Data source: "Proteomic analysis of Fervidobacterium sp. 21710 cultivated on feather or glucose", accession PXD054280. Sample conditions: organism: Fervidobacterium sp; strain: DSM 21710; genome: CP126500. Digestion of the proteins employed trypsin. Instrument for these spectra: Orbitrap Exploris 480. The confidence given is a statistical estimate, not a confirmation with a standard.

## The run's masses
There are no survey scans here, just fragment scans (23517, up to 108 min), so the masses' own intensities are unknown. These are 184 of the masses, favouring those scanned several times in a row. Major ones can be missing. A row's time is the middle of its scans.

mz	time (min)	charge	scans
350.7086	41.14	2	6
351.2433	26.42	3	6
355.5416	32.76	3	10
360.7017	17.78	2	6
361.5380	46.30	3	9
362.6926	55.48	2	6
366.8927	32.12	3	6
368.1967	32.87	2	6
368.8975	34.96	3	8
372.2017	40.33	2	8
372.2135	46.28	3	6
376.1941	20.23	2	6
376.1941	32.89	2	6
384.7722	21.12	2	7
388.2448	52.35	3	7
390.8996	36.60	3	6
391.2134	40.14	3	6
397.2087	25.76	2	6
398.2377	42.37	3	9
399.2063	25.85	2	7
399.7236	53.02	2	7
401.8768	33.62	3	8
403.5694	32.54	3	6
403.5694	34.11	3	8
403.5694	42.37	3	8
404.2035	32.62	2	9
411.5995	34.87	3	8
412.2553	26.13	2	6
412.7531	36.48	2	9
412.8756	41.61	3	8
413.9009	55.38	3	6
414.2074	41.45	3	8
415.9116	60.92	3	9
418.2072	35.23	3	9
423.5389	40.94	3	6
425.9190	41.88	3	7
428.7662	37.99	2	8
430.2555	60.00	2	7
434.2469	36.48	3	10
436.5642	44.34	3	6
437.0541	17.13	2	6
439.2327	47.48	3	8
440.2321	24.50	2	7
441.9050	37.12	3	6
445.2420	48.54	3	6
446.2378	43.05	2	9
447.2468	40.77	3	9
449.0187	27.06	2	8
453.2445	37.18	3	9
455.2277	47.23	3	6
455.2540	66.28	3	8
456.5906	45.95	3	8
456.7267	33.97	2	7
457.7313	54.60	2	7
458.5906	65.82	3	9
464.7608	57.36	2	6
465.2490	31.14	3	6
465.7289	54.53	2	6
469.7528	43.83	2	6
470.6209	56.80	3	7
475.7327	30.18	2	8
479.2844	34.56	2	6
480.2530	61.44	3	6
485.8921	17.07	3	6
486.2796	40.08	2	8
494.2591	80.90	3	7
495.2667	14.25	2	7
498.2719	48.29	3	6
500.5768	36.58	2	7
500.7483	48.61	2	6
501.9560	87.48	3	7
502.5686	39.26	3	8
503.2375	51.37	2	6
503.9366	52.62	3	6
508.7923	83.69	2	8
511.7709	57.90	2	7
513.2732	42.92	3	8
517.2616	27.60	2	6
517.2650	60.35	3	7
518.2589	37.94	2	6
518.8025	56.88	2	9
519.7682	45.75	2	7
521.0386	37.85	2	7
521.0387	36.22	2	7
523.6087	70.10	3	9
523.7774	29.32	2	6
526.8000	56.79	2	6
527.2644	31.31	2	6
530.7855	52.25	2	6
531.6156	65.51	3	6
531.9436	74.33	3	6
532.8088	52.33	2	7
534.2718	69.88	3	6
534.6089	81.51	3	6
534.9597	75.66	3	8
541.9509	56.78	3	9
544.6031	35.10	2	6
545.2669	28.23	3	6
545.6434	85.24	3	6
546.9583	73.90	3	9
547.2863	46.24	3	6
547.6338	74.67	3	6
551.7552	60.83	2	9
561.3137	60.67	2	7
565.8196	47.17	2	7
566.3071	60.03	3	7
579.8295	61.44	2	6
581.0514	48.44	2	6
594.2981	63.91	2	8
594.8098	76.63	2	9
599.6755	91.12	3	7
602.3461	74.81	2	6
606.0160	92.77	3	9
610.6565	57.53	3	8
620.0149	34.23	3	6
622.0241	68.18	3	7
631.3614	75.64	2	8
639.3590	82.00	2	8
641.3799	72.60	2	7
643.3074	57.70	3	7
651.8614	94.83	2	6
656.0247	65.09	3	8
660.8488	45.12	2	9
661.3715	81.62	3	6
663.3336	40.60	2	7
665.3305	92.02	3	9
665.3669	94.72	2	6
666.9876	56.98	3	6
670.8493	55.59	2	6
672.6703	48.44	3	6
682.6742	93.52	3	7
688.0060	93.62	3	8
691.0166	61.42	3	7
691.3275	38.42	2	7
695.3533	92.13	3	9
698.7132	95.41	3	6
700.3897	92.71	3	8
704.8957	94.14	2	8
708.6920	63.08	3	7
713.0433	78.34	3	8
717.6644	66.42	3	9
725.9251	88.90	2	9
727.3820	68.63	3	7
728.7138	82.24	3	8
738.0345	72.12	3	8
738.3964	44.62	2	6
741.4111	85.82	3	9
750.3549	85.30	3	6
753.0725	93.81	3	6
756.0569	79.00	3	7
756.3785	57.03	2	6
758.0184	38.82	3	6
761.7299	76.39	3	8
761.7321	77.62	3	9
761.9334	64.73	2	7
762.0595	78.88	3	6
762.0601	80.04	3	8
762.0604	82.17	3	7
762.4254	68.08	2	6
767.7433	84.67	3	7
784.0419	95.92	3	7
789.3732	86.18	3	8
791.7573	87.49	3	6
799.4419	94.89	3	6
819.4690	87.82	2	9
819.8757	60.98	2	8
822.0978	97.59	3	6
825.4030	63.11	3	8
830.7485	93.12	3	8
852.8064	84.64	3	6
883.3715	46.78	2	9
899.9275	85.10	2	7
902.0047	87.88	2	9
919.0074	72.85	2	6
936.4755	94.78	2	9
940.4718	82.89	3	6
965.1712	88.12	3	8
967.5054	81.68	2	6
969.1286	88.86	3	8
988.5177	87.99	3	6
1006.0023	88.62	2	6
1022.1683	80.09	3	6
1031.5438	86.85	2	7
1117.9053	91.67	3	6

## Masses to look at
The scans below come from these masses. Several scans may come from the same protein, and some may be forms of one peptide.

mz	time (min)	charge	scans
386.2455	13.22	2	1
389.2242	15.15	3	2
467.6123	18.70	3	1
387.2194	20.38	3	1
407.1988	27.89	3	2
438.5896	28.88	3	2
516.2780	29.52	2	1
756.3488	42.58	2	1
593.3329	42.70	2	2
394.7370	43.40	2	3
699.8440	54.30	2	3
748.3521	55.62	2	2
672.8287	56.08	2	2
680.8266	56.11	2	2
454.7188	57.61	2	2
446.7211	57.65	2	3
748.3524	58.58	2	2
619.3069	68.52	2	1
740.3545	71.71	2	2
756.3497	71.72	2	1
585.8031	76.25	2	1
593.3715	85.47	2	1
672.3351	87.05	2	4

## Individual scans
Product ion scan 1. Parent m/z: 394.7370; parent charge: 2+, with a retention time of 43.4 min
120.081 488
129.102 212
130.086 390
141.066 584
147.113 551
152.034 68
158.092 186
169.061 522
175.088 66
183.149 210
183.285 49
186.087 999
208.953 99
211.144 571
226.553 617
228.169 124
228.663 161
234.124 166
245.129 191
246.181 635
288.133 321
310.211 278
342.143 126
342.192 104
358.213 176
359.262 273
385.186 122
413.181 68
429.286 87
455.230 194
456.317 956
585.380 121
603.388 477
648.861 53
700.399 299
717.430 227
What each peak is: 147.113 y1, 246.181 y2, 359.262 y3, 456.317 y4, 228.663 y4++, 603.388 y5, 717.430 y6, 186.087 b2, 129.102 y1-H2O, 130.086 y1-NH3, 228.169 y2-H2O, 700.399 y6-NH3, 169.061 b2-NH3, 413.181 b4-NH3, 158.092 a2, 183.149 internal PL-CO, 211.144 internal PL, 245.129 internal FP, 310.211 internal PLV, 358.213 internal FPL, 120.081 Imm-F
Top hit: ANFPLVK - 99%
Source protein: a variant or close relative of Polyamine aminopropyltransferase (speE, A0A7V4KDA7, Fervidobacterium pennivorans)

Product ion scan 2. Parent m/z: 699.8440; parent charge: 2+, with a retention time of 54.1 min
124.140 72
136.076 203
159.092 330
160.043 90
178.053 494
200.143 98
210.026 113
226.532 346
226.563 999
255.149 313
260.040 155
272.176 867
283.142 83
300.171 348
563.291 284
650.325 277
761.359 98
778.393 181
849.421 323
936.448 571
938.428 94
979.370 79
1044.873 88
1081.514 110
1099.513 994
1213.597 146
What each peak is: 563.291 y4, 650.325 y5, 778.393 y6, 849.421 y7, 936.448 y8, 1099.513 y9, 300.171 b2, 761.359 y6-NH3, 1081.514 y9-H2O, 272.176 a2, 136.076 Imm-Y, 159.092 Imm-W
Top hit: WLYSAQSPYQR - 99%
Source protein: Polyamine aminopropyltransferase (speE, A0A7V4KDA7, Fervidobacterium pennivorans)

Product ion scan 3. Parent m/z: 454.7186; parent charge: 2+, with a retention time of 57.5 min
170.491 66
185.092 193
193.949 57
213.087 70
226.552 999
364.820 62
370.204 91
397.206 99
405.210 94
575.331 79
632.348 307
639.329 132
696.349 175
What each peak is: 639.329 y5, 696.349 y6, 397.206 y7++, 213.087 b2, 575.331 y5-CH4SO, 632.348 y6-CH4SO, 185.092 a2
Top hit: DPGGLFM[+15.9949]R - 90%
Source protein: Polyamine aminopropyltransferase (speE, A0A7V4KDA7, Fervidobacterium pennivorans)

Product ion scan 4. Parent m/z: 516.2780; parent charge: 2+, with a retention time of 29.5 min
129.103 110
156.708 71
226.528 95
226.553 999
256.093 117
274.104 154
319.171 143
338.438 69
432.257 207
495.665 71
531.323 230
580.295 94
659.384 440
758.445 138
What each peak is: 319.171 y3, 432.257 y4, 531.323 y5, 659.384 y6, 758.445 y7, 274.104 b3, 256.093 b3-H2O
Top hit: GDTVQVISGR - 99%
Source protein: Large ribosomal subunit protein uL24 (rplX, A0A172T0U0, Fervidobacterium pennivorans)

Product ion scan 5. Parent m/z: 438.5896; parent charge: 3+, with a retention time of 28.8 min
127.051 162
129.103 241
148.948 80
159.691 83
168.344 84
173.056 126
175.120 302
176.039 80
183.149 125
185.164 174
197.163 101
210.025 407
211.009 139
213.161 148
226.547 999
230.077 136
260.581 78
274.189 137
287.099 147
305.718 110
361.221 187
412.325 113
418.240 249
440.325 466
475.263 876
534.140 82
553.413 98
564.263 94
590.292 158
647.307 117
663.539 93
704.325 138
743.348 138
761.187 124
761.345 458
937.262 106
What each peak is: 175.120 y1, 274.189 y2, 361.221 y3, 418.240 y4, 475.263 y5, 590.292 y6, 647.307 y7, 704.325 y8, 761.345 y9, 440.325 b4, 553.413 b5, 305.718 b6++, 743.348 y9-H2O, 173.056 internal GD, 185.164 internal VL-CO, 213.161 internal VL, 230.077 internal GGD, 287.099 internal GGGD
Top hit: KVLVIGGGDGGSVR - 99%
Source protein: Polyamine aminopropyltransferase (speE, A0A7V4KDA7, Fervidobacterium pennivorans)

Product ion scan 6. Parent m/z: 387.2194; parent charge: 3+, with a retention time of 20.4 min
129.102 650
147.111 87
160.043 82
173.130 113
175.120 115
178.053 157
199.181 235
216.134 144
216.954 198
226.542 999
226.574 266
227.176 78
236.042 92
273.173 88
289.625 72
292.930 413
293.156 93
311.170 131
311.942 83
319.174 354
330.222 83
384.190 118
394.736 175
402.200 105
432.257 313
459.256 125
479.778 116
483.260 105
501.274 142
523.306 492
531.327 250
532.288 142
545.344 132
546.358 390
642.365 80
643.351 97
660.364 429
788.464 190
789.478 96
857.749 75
Against scan 4, this peptide measures about 128.09 Da heavier. Shared peaks include scan 4's y3, y4 and y5. Shifted by that mass: scan 4's b3 to 402.200 (b4 here).
What each peak is: 175.120 y1, 319.174 y3, 432.257 y4, 531.327 y5, 402.200 b4, 501.274 b5, 642.365 y6-NH3, 384.190 b4-H2O, 483.260 b5-H2O
Top hit: KGDTVQVISGR - 99%
Source protein: Large ribosomal subunit protein uL24 (rplX, A0A172T0U0, Fervidobacterium pennivorans)

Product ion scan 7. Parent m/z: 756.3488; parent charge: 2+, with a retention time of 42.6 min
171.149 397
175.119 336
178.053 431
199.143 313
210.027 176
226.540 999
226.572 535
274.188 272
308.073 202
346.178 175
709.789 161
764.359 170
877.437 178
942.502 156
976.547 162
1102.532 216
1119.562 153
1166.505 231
What each peak is: 175.119 y1, 274.188 y2, 764.359 y6, 877.437 y7, 1166.505 y9, 199.143 b2, 346.178 b3, 171.149 a2
Top hit: VVM[+15.9949]C[+57.0215]EIDEM[+15.9949]VVR - 99%
Source protein: Polyamine aminopropyltransferase (speE, A0A7V4KDA7, Fervidobacterium pennivorans)

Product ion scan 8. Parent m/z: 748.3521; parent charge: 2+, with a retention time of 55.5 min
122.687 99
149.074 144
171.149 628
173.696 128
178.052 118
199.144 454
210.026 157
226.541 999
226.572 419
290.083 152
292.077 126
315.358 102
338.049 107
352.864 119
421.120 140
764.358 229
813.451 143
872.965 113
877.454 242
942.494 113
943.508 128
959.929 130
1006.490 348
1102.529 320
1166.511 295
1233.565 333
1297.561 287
Against scan 7, this peptide measures about 15.99 Da lighter. Shared peaks include that scan's b2, y6, y7 and y9.
What each peak is: 764.358 y6, 877.454 y7, 1006.490 y8, 1166.511 y9, 1297.561 y10, 199.144 b2, 813.451 y7-CH4SO, 942.494 y8-CH4SO, 1233.565 y10-CH4SO, 171.149 a2, 421.120 internal MC[+57.0215]E
Top hit: VVMC[+57.0215]EIDEM[+15.9949]VVR - 90%
Source protein: Polyamine aminopropyltransferase (speE, A0A7V4KDA7, Fervidobacterium pennivorans)

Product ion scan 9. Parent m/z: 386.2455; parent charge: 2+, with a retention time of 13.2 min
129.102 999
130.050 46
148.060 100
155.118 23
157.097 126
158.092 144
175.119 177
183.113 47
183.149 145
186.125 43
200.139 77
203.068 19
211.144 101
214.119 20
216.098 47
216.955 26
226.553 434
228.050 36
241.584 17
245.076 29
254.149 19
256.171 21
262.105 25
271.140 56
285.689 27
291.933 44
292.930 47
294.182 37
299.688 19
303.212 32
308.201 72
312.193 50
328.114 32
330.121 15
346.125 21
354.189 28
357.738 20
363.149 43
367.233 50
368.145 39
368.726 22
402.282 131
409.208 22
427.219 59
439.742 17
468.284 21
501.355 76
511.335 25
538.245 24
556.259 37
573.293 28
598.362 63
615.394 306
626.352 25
What each peak is: 175.119 y1, 303.212 y2, 402.282 y3, 501.355 y4, 615.394 y5, 308.201 y5++, 357.738 y6++, 157.097 b2, 271.140 b3, 158.092 y1-NH3, 598.362 y5-NH3, 299.688 y5-NH3++, 129.102 a2, 186.125 internal VN-CO, 214.119 internal VN
Top hit: GVNVVKR - 99%
Source protein: Large ribosomal subunit protein uL24 (rplX, A0A172T0U0, Fervidobacterium pennivorans)

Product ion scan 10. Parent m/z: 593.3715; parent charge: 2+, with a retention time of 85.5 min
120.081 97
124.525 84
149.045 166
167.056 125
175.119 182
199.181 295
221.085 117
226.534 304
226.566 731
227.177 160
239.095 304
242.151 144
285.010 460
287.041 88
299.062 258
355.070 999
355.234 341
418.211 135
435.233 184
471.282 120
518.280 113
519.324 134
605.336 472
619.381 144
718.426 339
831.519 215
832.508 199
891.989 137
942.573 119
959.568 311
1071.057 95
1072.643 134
What each peak is: 175.119 y1, 435.233 y3, 605.336 y5, 718.426 y6, 831.519 y7, 959.568 y8, 1072.643 y9, 227.177 b2, 355.234 b3, 418.211 y3-NH3, 199.181 a2
Top hit: ILQLLGLPYR - 99%
Source protein: Serine--tRNA ligase (serS, A0A172T4L1, Fervidobacterium pennivorans)

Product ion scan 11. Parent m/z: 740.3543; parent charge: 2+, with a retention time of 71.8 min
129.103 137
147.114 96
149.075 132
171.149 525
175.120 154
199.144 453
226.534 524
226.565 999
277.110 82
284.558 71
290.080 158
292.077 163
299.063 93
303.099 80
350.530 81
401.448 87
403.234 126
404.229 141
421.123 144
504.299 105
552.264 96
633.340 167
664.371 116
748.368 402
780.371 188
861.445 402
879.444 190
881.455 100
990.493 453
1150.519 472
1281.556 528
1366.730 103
Compared with scan 8, the neutral mass is about 16.00 Da lighter. The peaks in common include that scan's b2. Moved by the same mass: scan 8's y6 to 748.368, y7 to 861.445, y8 to 990.493, y9 to 1150.519, y10 to 1281.556.
What each peak is: 175.120 y1, 504.299 y4, 633.340 y5, 748.368 y6, 861.445 y7, 990.493 y8, 1150.519 y9, 1281.556 y10, 199.144 b2, 171.149 a2, 290.080 internal C[+57.0215]E, 292.077 internal MC[+57.0215], 421.123 internal MC[+57.0215]E
Top hit: VVMC[+57.0215]EIDEMVVR - 99%
Source protein: Polyamine aminopropyltransferase (speE, A0A7V4KDA7, Fervidobacterium pennivorans)

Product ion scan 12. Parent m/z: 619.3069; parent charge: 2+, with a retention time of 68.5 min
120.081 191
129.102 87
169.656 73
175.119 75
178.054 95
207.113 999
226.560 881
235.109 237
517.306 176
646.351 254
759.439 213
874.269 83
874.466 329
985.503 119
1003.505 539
What each peak is: 175.119 y1, 517.306 y4, 646.351 y5, 759.439 y6, 874.466 y7, 1003.505 y8, 235.109 b2, 985.503 y8-H2O, 207.113 a2, 120.081 Imm-F
Top hit: SFEDLEQLTR - 99%
Source protein: Serine--tRNA ligase (serS, A0A172T4L1, Fervidobacterium pennivorans)

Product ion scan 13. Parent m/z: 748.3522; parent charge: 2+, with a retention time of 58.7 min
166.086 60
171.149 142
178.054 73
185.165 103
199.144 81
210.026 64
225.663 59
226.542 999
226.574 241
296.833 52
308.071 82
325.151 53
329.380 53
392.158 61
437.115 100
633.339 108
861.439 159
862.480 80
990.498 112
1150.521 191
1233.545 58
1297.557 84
Relative to scan 11, the neutral mass is about 16.00 Da heavier. Shared peaks include scan 11's b2, y5, y8 and y9. Shifted by that mass: scan 11's y10 to 1297.557.
What each peak is: 633.339 y5, 990.498 y8, 1150.521 y9, 1297.557 y10, 199.144 b2, 171.149 a2, 437.115 internal M[+15.9949]C[+57.0215]E
Top hit: VVM[+15.9949]C[+57.0215]EIDEMVVR - 90%
Source protein: Polyamine aminopropyltransferase (speE, A0A7V4KDA7, Fervidobacterium pennivorans)

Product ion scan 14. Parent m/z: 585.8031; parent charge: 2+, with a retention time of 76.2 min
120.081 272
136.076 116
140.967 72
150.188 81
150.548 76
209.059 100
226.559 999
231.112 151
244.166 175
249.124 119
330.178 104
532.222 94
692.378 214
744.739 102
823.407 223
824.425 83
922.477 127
What each peak is: 692.378 y6, 823.407 y7, 922.477 y8, 249.124 b2, 231.112 b2-H2O, 330.178 b3-H2O, 120.081 Imm-F
Top hit: FTVMFGEIAR - 90%
Source protein: Serine--tRNA ligase (serS, A0A172T4L1, Fervidobacterium pennivorans)

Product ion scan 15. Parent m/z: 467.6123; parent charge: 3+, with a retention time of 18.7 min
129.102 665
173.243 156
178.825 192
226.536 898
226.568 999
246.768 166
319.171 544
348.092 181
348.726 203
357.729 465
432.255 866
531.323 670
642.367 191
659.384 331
Relative to scan 6, the neutral mass is about 241.18 Da heavier. The peaks in common include scan 6's y3, y4 and y5.
What each peak is: 319.171 y3, 432.255 y4, 531.323 y5, 659.384 y6, 642.367 y6-NH3
Top hit: IKKGDTVQVISGR - 90%
Source protein: Large ribosomal subunit protein uL24 (rplX, A0A172T0U0, Fervidobacterium pennivorans)

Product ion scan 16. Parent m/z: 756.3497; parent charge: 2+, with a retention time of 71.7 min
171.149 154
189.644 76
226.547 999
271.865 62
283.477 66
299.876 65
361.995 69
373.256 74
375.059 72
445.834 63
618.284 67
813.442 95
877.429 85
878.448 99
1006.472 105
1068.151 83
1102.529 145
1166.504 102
What each peak is: 373.256 y3, 877.429 y7, 1006.472 y8, 1166.504 y9, 813.442 y7-CH4SO, 171.149 a2
Top hit: VVM[+15.9949]C[+57.0215]EIDEM[+15.9949]VVR - 90%
Source protein: Polyamine aminopropyltransferase (speE, A0A7V4KDA7, Fervidobacterium pennivorans)

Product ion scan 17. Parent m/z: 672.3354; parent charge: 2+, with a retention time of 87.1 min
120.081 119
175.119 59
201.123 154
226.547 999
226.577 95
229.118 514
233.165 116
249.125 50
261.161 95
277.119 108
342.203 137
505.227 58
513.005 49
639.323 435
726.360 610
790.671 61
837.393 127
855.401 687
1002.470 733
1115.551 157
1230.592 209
What each peak is: 175.119 y1, 639.323 y5, 726.360 y6, 855.401 y7, 1002.470 y8, 1115.551 y9, 1230.592 y10, 229.118 b2, 342.203 b3, 837.393 y7-H2O, 201.123 a2, 233.165 internal IF-CO, 249.125 internal FE-CO, 261.161 internal IF, 277.119 internal FE, 505.227 internal DIFE, 120.081 Imm-F
Top hit: IDIFESPFYGR - 99%
Source protein: Polyamine aminopropyltransferase (speE, A0A7V4KDA7, Fervidobacterium pennivorans)

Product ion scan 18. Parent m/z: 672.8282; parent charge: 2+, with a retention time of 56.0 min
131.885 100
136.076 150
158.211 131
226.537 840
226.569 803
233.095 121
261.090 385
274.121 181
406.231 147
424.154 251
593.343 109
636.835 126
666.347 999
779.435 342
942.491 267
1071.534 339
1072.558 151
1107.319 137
What each peak is: 406.231 y4, 666.347 y6, 779.435 y7, 942.491 y8, 1071.534 y9, 274.121 b3, 233.095 internal ME-CO, 261.090 internal ME, 424.154 internal MEY, 136.076 Imm-Y
Top hit: AAMEYLPYTASK - 90%
Source protein: a variant or close relative of Polyamine aminopropyltransferase (speE, A0A7V4KDA7, Fervidobacterium pennivorans)

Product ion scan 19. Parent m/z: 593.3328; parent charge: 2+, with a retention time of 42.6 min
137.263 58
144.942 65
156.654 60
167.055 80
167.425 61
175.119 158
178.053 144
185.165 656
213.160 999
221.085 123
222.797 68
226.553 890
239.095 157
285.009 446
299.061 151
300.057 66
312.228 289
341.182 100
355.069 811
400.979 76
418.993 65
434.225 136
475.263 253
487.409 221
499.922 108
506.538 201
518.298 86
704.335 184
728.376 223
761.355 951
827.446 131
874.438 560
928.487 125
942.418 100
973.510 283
Relative to scan 5, the neutral mass is about 128.10 Da lighter. The peaks in common include scan 5's y1, y5, y8 and y9. Moved by the same mass: that scan's b4 to 312.228 (b3 here).
What each peak is: 175.119 y1, 475.263 y5, 704.335 y8, 761.355 y9, 874.438 y10, 973.510 y11, 213.160 b2, 312.228 b3, 185.165 a2
Top hit: VLVIGGGDGGSVR - 99%
Source protein: Polyamine aminopropyltransferase (speE, A0A7V4KDA7, Fervidobacterium pennivorans)

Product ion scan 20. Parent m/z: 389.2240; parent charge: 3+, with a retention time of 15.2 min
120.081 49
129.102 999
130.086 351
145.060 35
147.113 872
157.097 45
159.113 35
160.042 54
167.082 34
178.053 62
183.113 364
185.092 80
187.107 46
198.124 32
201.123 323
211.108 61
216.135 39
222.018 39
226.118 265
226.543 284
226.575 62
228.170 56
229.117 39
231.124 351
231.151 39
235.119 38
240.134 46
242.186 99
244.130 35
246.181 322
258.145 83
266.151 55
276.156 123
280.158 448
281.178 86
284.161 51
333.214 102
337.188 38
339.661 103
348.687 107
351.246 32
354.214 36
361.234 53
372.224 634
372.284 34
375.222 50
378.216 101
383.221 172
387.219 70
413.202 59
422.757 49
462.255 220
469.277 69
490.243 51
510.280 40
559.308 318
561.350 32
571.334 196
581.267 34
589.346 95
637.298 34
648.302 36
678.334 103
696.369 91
What each peak is: 147.113 y1, 276.156 y2, 375.222 y3, 462.255 y4, 559.308 y5, 280.158 y5++, 696.369 y6, 348.687 y6++, 469.277 y8++, 229.117 b2, 510.280 b9++, 129.102 y1-H2O, 130.086 y1-NH3, 258.145 y2-H2O, 211.108 b2-H2O, 589.346 b5-H2O, 387.219 b7-H2O++, 201.123 a2, 383.221 parent-H2O+++, 266.151 internal PSV-H2O, 284.161 internal PSV, 413.202 internal PSVE
Top hit: EVLKHPSVEK - 99%
Source protein: Polyamine aminopropyltransferase (speE, A0A7V4KDA7, Fervidobacterium pennivorans)

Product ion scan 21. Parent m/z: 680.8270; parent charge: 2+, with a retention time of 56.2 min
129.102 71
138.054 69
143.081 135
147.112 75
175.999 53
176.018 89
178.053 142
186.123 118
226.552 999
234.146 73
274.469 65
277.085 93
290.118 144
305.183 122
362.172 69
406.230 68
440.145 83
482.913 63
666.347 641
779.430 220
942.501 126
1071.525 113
Against scan 18, this peptide measures about 16.00 Da heavier. The peaks in common include scan 18's y4, y6, y7, y8 and y9. Moved by the same mass: that scan's b3 to 290.118.
What each peak is: 147.112 y1, 234.146 y2, 305.183 y3, 406.230 y4, 666.347 y6, 779.430 y7, 942.501 y8, 1071.525 y9, 143.081 b2, 290.118 b3, 129.102 y1-H2O, 277.085 internal M[+15.9949]E, 362.172 internal PYT
Top hit: AAM[+15.9949]EYLPYTASK - 99%
Source protein: a variant or close relative of Polyamine aminopropyltransferase (speE, A0A7V4KDA7, Fervidobacterium pennivorans)

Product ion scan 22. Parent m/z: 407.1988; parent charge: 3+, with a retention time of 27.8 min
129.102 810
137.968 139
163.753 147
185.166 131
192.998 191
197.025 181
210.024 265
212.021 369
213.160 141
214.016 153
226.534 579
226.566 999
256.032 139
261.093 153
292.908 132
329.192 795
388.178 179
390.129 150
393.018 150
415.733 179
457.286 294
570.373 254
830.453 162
What each peak is: 329.192 y3, 457.286 y4, 570.373 y5, 830.453 y7, 415.733 y7++, 261.093 b2, 390.129 b3
Top hit: MEEMELKPGR - 99%
Source protein: Polyamine aminopropyltransferase (speE, A0A7V4KDA7, Fervidobacterium pennivorans)

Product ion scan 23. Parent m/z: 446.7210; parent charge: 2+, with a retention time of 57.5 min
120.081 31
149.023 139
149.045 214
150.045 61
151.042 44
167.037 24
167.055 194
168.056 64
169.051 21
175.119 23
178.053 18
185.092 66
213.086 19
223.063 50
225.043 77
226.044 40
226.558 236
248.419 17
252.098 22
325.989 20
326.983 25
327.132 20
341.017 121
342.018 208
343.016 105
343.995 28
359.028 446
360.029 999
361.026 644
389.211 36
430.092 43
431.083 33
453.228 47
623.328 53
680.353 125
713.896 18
Against scan 3, the neutral mass is about 16.00 Da lighter. The peaks in common include scan 3's b2. Moved by the same mass, divided by the ion's charge: scan 3's y5 to 623.328, y6 to 680.353, y7++ to 389.211.
What each peak is: 175.119 y1, 453.228 y3, 623.328 y5, 680.353 y6, 389.211 y7++, 213.086 b2, 327.132 b4, 252.098 b3-H2O, 185.092 a2, 120.081 Imm-F
Top hit: DPGGLFMR - 90%
Source protein: Polyamine aminopropyltransferase (speE, A0A7V4KDA7, Fervidobacterium pennivorans)

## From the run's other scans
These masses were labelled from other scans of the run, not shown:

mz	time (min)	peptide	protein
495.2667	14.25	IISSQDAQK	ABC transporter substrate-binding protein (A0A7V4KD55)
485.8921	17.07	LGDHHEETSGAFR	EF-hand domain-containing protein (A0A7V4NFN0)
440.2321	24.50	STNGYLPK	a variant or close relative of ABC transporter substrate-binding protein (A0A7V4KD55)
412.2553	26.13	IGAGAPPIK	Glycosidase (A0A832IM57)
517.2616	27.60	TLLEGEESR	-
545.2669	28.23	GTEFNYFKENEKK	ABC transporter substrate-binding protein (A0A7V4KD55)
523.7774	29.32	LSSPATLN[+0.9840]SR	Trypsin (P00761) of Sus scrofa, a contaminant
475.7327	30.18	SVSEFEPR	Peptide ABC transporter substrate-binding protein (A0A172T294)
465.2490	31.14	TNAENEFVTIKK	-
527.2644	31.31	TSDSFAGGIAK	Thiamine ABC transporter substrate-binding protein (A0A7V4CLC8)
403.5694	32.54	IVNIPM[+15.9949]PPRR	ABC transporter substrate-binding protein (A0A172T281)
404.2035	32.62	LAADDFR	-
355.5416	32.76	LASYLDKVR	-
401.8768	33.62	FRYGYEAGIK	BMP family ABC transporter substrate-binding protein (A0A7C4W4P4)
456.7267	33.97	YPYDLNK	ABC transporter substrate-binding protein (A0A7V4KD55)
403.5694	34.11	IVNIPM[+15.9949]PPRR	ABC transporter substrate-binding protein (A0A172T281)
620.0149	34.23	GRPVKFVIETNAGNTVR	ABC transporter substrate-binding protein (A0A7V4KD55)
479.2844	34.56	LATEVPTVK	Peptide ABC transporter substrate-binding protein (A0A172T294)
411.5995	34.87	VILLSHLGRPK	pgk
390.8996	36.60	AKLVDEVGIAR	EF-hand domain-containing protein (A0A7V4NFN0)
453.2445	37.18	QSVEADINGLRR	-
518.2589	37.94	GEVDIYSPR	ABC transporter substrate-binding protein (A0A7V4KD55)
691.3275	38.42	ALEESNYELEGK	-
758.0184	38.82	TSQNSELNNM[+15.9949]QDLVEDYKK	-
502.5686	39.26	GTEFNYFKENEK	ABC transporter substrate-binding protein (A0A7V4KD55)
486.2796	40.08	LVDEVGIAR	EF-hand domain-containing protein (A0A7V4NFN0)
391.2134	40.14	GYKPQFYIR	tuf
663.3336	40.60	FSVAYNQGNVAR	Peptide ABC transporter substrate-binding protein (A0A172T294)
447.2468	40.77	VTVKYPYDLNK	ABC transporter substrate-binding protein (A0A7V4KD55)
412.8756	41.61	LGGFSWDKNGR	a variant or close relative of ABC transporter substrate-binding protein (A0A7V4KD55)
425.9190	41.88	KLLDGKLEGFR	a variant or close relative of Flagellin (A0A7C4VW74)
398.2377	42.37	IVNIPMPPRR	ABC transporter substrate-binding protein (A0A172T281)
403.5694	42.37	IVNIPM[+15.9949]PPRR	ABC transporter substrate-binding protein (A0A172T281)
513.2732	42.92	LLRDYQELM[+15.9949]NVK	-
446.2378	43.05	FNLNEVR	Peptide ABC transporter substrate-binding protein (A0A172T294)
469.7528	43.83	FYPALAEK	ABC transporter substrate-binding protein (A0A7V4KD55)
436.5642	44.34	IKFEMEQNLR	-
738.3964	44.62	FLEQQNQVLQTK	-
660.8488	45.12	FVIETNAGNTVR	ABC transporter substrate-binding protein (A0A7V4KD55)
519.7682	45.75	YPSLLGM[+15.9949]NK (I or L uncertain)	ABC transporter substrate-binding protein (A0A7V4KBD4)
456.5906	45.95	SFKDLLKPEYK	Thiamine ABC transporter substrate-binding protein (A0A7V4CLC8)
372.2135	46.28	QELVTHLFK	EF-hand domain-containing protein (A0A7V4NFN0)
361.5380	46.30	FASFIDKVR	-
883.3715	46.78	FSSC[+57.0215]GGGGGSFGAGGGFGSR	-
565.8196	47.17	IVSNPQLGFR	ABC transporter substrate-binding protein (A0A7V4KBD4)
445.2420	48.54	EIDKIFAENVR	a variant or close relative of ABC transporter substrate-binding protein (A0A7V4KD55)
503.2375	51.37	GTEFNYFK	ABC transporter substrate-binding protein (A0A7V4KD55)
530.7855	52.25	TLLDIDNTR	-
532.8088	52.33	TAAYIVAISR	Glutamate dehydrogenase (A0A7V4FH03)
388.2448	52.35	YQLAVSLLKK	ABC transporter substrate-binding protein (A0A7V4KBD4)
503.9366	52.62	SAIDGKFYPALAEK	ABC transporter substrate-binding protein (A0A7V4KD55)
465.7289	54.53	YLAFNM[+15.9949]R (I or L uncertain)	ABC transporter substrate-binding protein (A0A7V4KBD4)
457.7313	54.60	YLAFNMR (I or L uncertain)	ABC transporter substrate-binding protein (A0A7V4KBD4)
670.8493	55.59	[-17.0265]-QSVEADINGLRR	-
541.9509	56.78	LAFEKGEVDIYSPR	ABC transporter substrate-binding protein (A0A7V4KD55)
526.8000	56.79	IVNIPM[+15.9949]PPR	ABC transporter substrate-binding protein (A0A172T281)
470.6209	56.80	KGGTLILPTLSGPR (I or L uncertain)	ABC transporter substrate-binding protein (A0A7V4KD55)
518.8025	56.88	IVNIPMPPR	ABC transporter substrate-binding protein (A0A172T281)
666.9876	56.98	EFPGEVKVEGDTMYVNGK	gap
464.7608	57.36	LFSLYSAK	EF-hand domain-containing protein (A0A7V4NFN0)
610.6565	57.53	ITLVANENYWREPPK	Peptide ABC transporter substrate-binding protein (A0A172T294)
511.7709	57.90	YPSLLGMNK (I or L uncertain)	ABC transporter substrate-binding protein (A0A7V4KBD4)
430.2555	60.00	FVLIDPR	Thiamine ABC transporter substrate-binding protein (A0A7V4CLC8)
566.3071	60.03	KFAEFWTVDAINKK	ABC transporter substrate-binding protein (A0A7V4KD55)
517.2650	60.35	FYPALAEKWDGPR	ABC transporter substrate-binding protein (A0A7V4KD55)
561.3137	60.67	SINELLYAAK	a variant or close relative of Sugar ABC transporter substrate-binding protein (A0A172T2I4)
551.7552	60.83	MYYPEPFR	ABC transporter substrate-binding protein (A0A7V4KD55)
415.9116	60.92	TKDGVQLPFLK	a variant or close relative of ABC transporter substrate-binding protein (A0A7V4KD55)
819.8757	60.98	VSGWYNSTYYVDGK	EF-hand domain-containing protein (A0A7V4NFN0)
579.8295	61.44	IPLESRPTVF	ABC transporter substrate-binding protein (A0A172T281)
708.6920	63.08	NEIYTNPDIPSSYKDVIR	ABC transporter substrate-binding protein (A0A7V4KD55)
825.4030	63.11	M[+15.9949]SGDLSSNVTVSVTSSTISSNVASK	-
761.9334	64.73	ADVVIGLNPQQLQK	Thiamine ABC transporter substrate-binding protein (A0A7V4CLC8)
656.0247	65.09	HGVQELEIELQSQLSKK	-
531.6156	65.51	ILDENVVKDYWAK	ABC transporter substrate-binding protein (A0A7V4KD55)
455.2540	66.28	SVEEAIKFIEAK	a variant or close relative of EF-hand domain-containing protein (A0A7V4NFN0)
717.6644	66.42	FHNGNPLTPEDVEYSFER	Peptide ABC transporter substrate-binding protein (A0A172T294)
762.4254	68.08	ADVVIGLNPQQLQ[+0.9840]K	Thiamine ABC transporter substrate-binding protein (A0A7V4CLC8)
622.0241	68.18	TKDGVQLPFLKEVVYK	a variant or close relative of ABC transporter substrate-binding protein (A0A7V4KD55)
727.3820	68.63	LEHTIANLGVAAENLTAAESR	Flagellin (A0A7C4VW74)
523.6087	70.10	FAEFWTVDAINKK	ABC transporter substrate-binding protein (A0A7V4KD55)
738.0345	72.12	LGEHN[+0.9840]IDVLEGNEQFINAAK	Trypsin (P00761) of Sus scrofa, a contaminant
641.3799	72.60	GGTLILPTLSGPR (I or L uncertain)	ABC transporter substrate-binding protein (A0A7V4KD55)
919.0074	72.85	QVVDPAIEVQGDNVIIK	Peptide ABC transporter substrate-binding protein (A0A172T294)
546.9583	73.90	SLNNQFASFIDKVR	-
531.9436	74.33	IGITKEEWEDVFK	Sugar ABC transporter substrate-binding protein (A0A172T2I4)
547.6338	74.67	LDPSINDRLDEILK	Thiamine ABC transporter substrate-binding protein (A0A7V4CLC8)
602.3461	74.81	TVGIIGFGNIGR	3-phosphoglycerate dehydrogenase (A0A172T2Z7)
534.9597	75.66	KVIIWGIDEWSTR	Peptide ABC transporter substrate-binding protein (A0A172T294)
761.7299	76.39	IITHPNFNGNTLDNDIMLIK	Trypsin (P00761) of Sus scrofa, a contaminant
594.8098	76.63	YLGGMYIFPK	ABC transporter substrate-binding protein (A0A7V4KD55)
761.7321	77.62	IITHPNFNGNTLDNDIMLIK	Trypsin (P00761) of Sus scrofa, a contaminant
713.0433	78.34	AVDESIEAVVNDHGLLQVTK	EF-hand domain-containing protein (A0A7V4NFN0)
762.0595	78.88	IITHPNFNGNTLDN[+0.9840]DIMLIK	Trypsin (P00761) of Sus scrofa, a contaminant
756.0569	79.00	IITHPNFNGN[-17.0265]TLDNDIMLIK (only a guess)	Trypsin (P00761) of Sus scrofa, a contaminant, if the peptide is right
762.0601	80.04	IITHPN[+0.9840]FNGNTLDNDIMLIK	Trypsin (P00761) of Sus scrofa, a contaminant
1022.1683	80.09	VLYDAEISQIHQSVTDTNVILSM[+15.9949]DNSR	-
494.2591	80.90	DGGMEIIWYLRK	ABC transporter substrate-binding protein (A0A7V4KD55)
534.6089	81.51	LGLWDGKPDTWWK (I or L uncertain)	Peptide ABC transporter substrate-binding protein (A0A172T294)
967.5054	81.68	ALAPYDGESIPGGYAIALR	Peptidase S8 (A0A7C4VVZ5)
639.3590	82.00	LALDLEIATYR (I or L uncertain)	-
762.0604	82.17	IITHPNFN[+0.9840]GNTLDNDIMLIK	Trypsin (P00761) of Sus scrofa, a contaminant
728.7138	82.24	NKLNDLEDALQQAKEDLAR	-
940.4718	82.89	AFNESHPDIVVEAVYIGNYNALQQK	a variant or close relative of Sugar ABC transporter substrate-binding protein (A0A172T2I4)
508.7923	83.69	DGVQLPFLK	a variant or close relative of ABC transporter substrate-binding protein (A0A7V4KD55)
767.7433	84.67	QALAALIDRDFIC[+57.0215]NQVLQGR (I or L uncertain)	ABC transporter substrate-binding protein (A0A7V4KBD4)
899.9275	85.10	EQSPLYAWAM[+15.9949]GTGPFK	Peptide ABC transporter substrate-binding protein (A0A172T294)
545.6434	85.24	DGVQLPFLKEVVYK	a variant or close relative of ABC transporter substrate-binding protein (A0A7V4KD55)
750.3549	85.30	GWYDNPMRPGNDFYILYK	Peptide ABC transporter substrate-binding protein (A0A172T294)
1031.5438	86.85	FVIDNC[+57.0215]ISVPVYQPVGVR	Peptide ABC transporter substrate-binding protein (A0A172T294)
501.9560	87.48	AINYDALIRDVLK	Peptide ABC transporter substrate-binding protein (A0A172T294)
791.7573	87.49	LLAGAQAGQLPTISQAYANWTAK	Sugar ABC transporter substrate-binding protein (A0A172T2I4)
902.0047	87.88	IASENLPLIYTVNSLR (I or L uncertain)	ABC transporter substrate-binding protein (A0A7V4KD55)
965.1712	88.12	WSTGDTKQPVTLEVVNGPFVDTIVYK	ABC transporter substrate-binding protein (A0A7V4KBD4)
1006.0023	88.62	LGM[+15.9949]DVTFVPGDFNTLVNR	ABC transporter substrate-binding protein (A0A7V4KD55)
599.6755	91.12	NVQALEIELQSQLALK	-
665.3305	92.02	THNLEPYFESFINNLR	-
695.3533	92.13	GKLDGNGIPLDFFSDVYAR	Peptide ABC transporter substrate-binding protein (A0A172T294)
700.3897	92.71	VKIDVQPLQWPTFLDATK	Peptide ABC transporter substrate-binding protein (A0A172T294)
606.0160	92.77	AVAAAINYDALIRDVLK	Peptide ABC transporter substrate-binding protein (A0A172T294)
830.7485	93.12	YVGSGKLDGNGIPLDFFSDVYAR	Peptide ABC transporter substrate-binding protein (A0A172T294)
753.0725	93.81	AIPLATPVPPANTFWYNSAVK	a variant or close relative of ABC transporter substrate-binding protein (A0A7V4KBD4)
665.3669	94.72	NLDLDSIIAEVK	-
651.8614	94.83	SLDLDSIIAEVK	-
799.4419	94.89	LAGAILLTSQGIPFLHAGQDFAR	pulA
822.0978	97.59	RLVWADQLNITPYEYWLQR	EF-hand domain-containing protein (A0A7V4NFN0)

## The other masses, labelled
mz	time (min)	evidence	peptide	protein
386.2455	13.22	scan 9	GVNVVKR	rplX
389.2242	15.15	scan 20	EVLKHPSVEK	speE
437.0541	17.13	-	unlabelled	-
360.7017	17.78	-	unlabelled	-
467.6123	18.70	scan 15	IKKGDTVQVISGR	rplX
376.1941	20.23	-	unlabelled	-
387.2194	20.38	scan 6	KGDTVQVISGR	rplX
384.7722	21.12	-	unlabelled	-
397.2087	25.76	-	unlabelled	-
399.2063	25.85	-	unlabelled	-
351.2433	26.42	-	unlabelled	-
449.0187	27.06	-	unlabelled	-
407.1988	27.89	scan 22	MEEMELKPGR	speE
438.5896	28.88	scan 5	KVLVIGGGDGGSVR	speE
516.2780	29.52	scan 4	GDTVQVISGR	rplX
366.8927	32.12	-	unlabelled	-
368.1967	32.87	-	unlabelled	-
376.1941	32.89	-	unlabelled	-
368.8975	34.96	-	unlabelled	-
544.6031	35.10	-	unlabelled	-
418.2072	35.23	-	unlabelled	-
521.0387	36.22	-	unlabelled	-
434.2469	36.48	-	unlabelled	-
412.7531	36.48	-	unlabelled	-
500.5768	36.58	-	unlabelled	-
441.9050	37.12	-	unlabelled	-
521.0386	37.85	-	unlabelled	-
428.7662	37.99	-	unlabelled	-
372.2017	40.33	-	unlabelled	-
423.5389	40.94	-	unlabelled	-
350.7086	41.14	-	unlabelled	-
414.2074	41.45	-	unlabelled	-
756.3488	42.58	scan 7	VVM[+15.9949]C[+57.0215]EIDEM[+15.9949]VVR	speE
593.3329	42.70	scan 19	VLVIGGGDGGSVR	speE
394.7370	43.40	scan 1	ANFPLVK	a variant or close relative of speE
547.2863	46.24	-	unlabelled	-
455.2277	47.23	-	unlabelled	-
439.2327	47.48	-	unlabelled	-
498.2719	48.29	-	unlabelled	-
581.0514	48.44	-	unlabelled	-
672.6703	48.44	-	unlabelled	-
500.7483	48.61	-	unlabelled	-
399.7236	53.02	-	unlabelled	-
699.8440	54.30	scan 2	WLYSAQSPYQR	speE
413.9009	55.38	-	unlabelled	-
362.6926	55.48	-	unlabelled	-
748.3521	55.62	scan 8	VVMC[+57.0215]EIDEM[+15.9949]VVR	speE
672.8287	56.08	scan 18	AAMEYLPYTASK	a variant or close relative of speE
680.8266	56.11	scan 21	AAM[+15.9949]EYLPYTASK	a variant or close relative of speE
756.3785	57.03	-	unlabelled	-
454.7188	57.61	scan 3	DPGGLFM[+15.9949]R	speE
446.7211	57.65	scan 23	DPGGLFMR	speE
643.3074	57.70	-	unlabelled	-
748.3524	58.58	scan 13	VVM[+15.9949]C[+57.0215]EIDEMVVR	speE
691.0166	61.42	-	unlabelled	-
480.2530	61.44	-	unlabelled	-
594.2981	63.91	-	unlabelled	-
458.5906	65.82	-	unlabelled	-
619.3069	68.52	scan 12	SFEDLEQLTR	serS
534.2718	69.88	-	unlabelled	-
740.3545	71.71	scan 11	VVMC[+57.0215]EIDEMVVR	speE
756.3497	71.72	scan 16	VVM[+15.9949]C[+57.0215]EIDEM[+15.9949]VVR	speE
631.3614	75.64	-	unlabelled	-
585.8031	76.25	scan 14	FTVMFGEIAR	serS
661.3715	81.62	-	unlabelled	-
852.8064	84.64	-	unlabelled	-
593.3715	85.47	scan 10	ILQLLGLPYR	serS
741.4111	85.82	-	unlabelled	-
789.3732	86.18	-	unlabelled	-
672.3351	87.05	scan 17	IDIFESPFYGR	speE
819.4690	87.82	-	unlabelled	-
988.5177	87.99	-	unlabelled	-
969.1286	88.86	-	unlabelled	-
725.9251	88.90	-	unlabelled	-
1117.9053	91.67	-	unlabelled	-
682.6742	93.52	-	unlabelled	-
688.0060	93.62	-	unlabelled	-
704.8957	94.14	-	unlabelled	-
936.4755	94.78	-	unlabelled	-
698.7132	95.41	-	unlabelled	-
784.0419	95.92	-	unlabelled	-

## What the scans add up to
- Scans 1, 2, 3, 5, 7, 8, 11, 13, 16, 17, 18, 19, 20, 21, 22 and 23: 10 peptides of Polyamine aminopropyltransferase (speE, A0A7V4KDA7, Fervidobacterium pennivorans) or of its close relatives.
- Scans 4, 6, 9 and 15: 4 peptides of Large ribosomal subunit protein uL24 (rplX, A0A172T0U0, Fervidobacterium pennivorans). These scans cover residues 5-17 and 39-45 of its 107 residues.
- Scans 10, 12 and 14: 3 peptides of Serine--tRNA ligase (serS, A0A172T4L1, Fervidobacterium pennivorans). These scans cover residues 165-174, 296-305 and 310-319 of its 426 residues.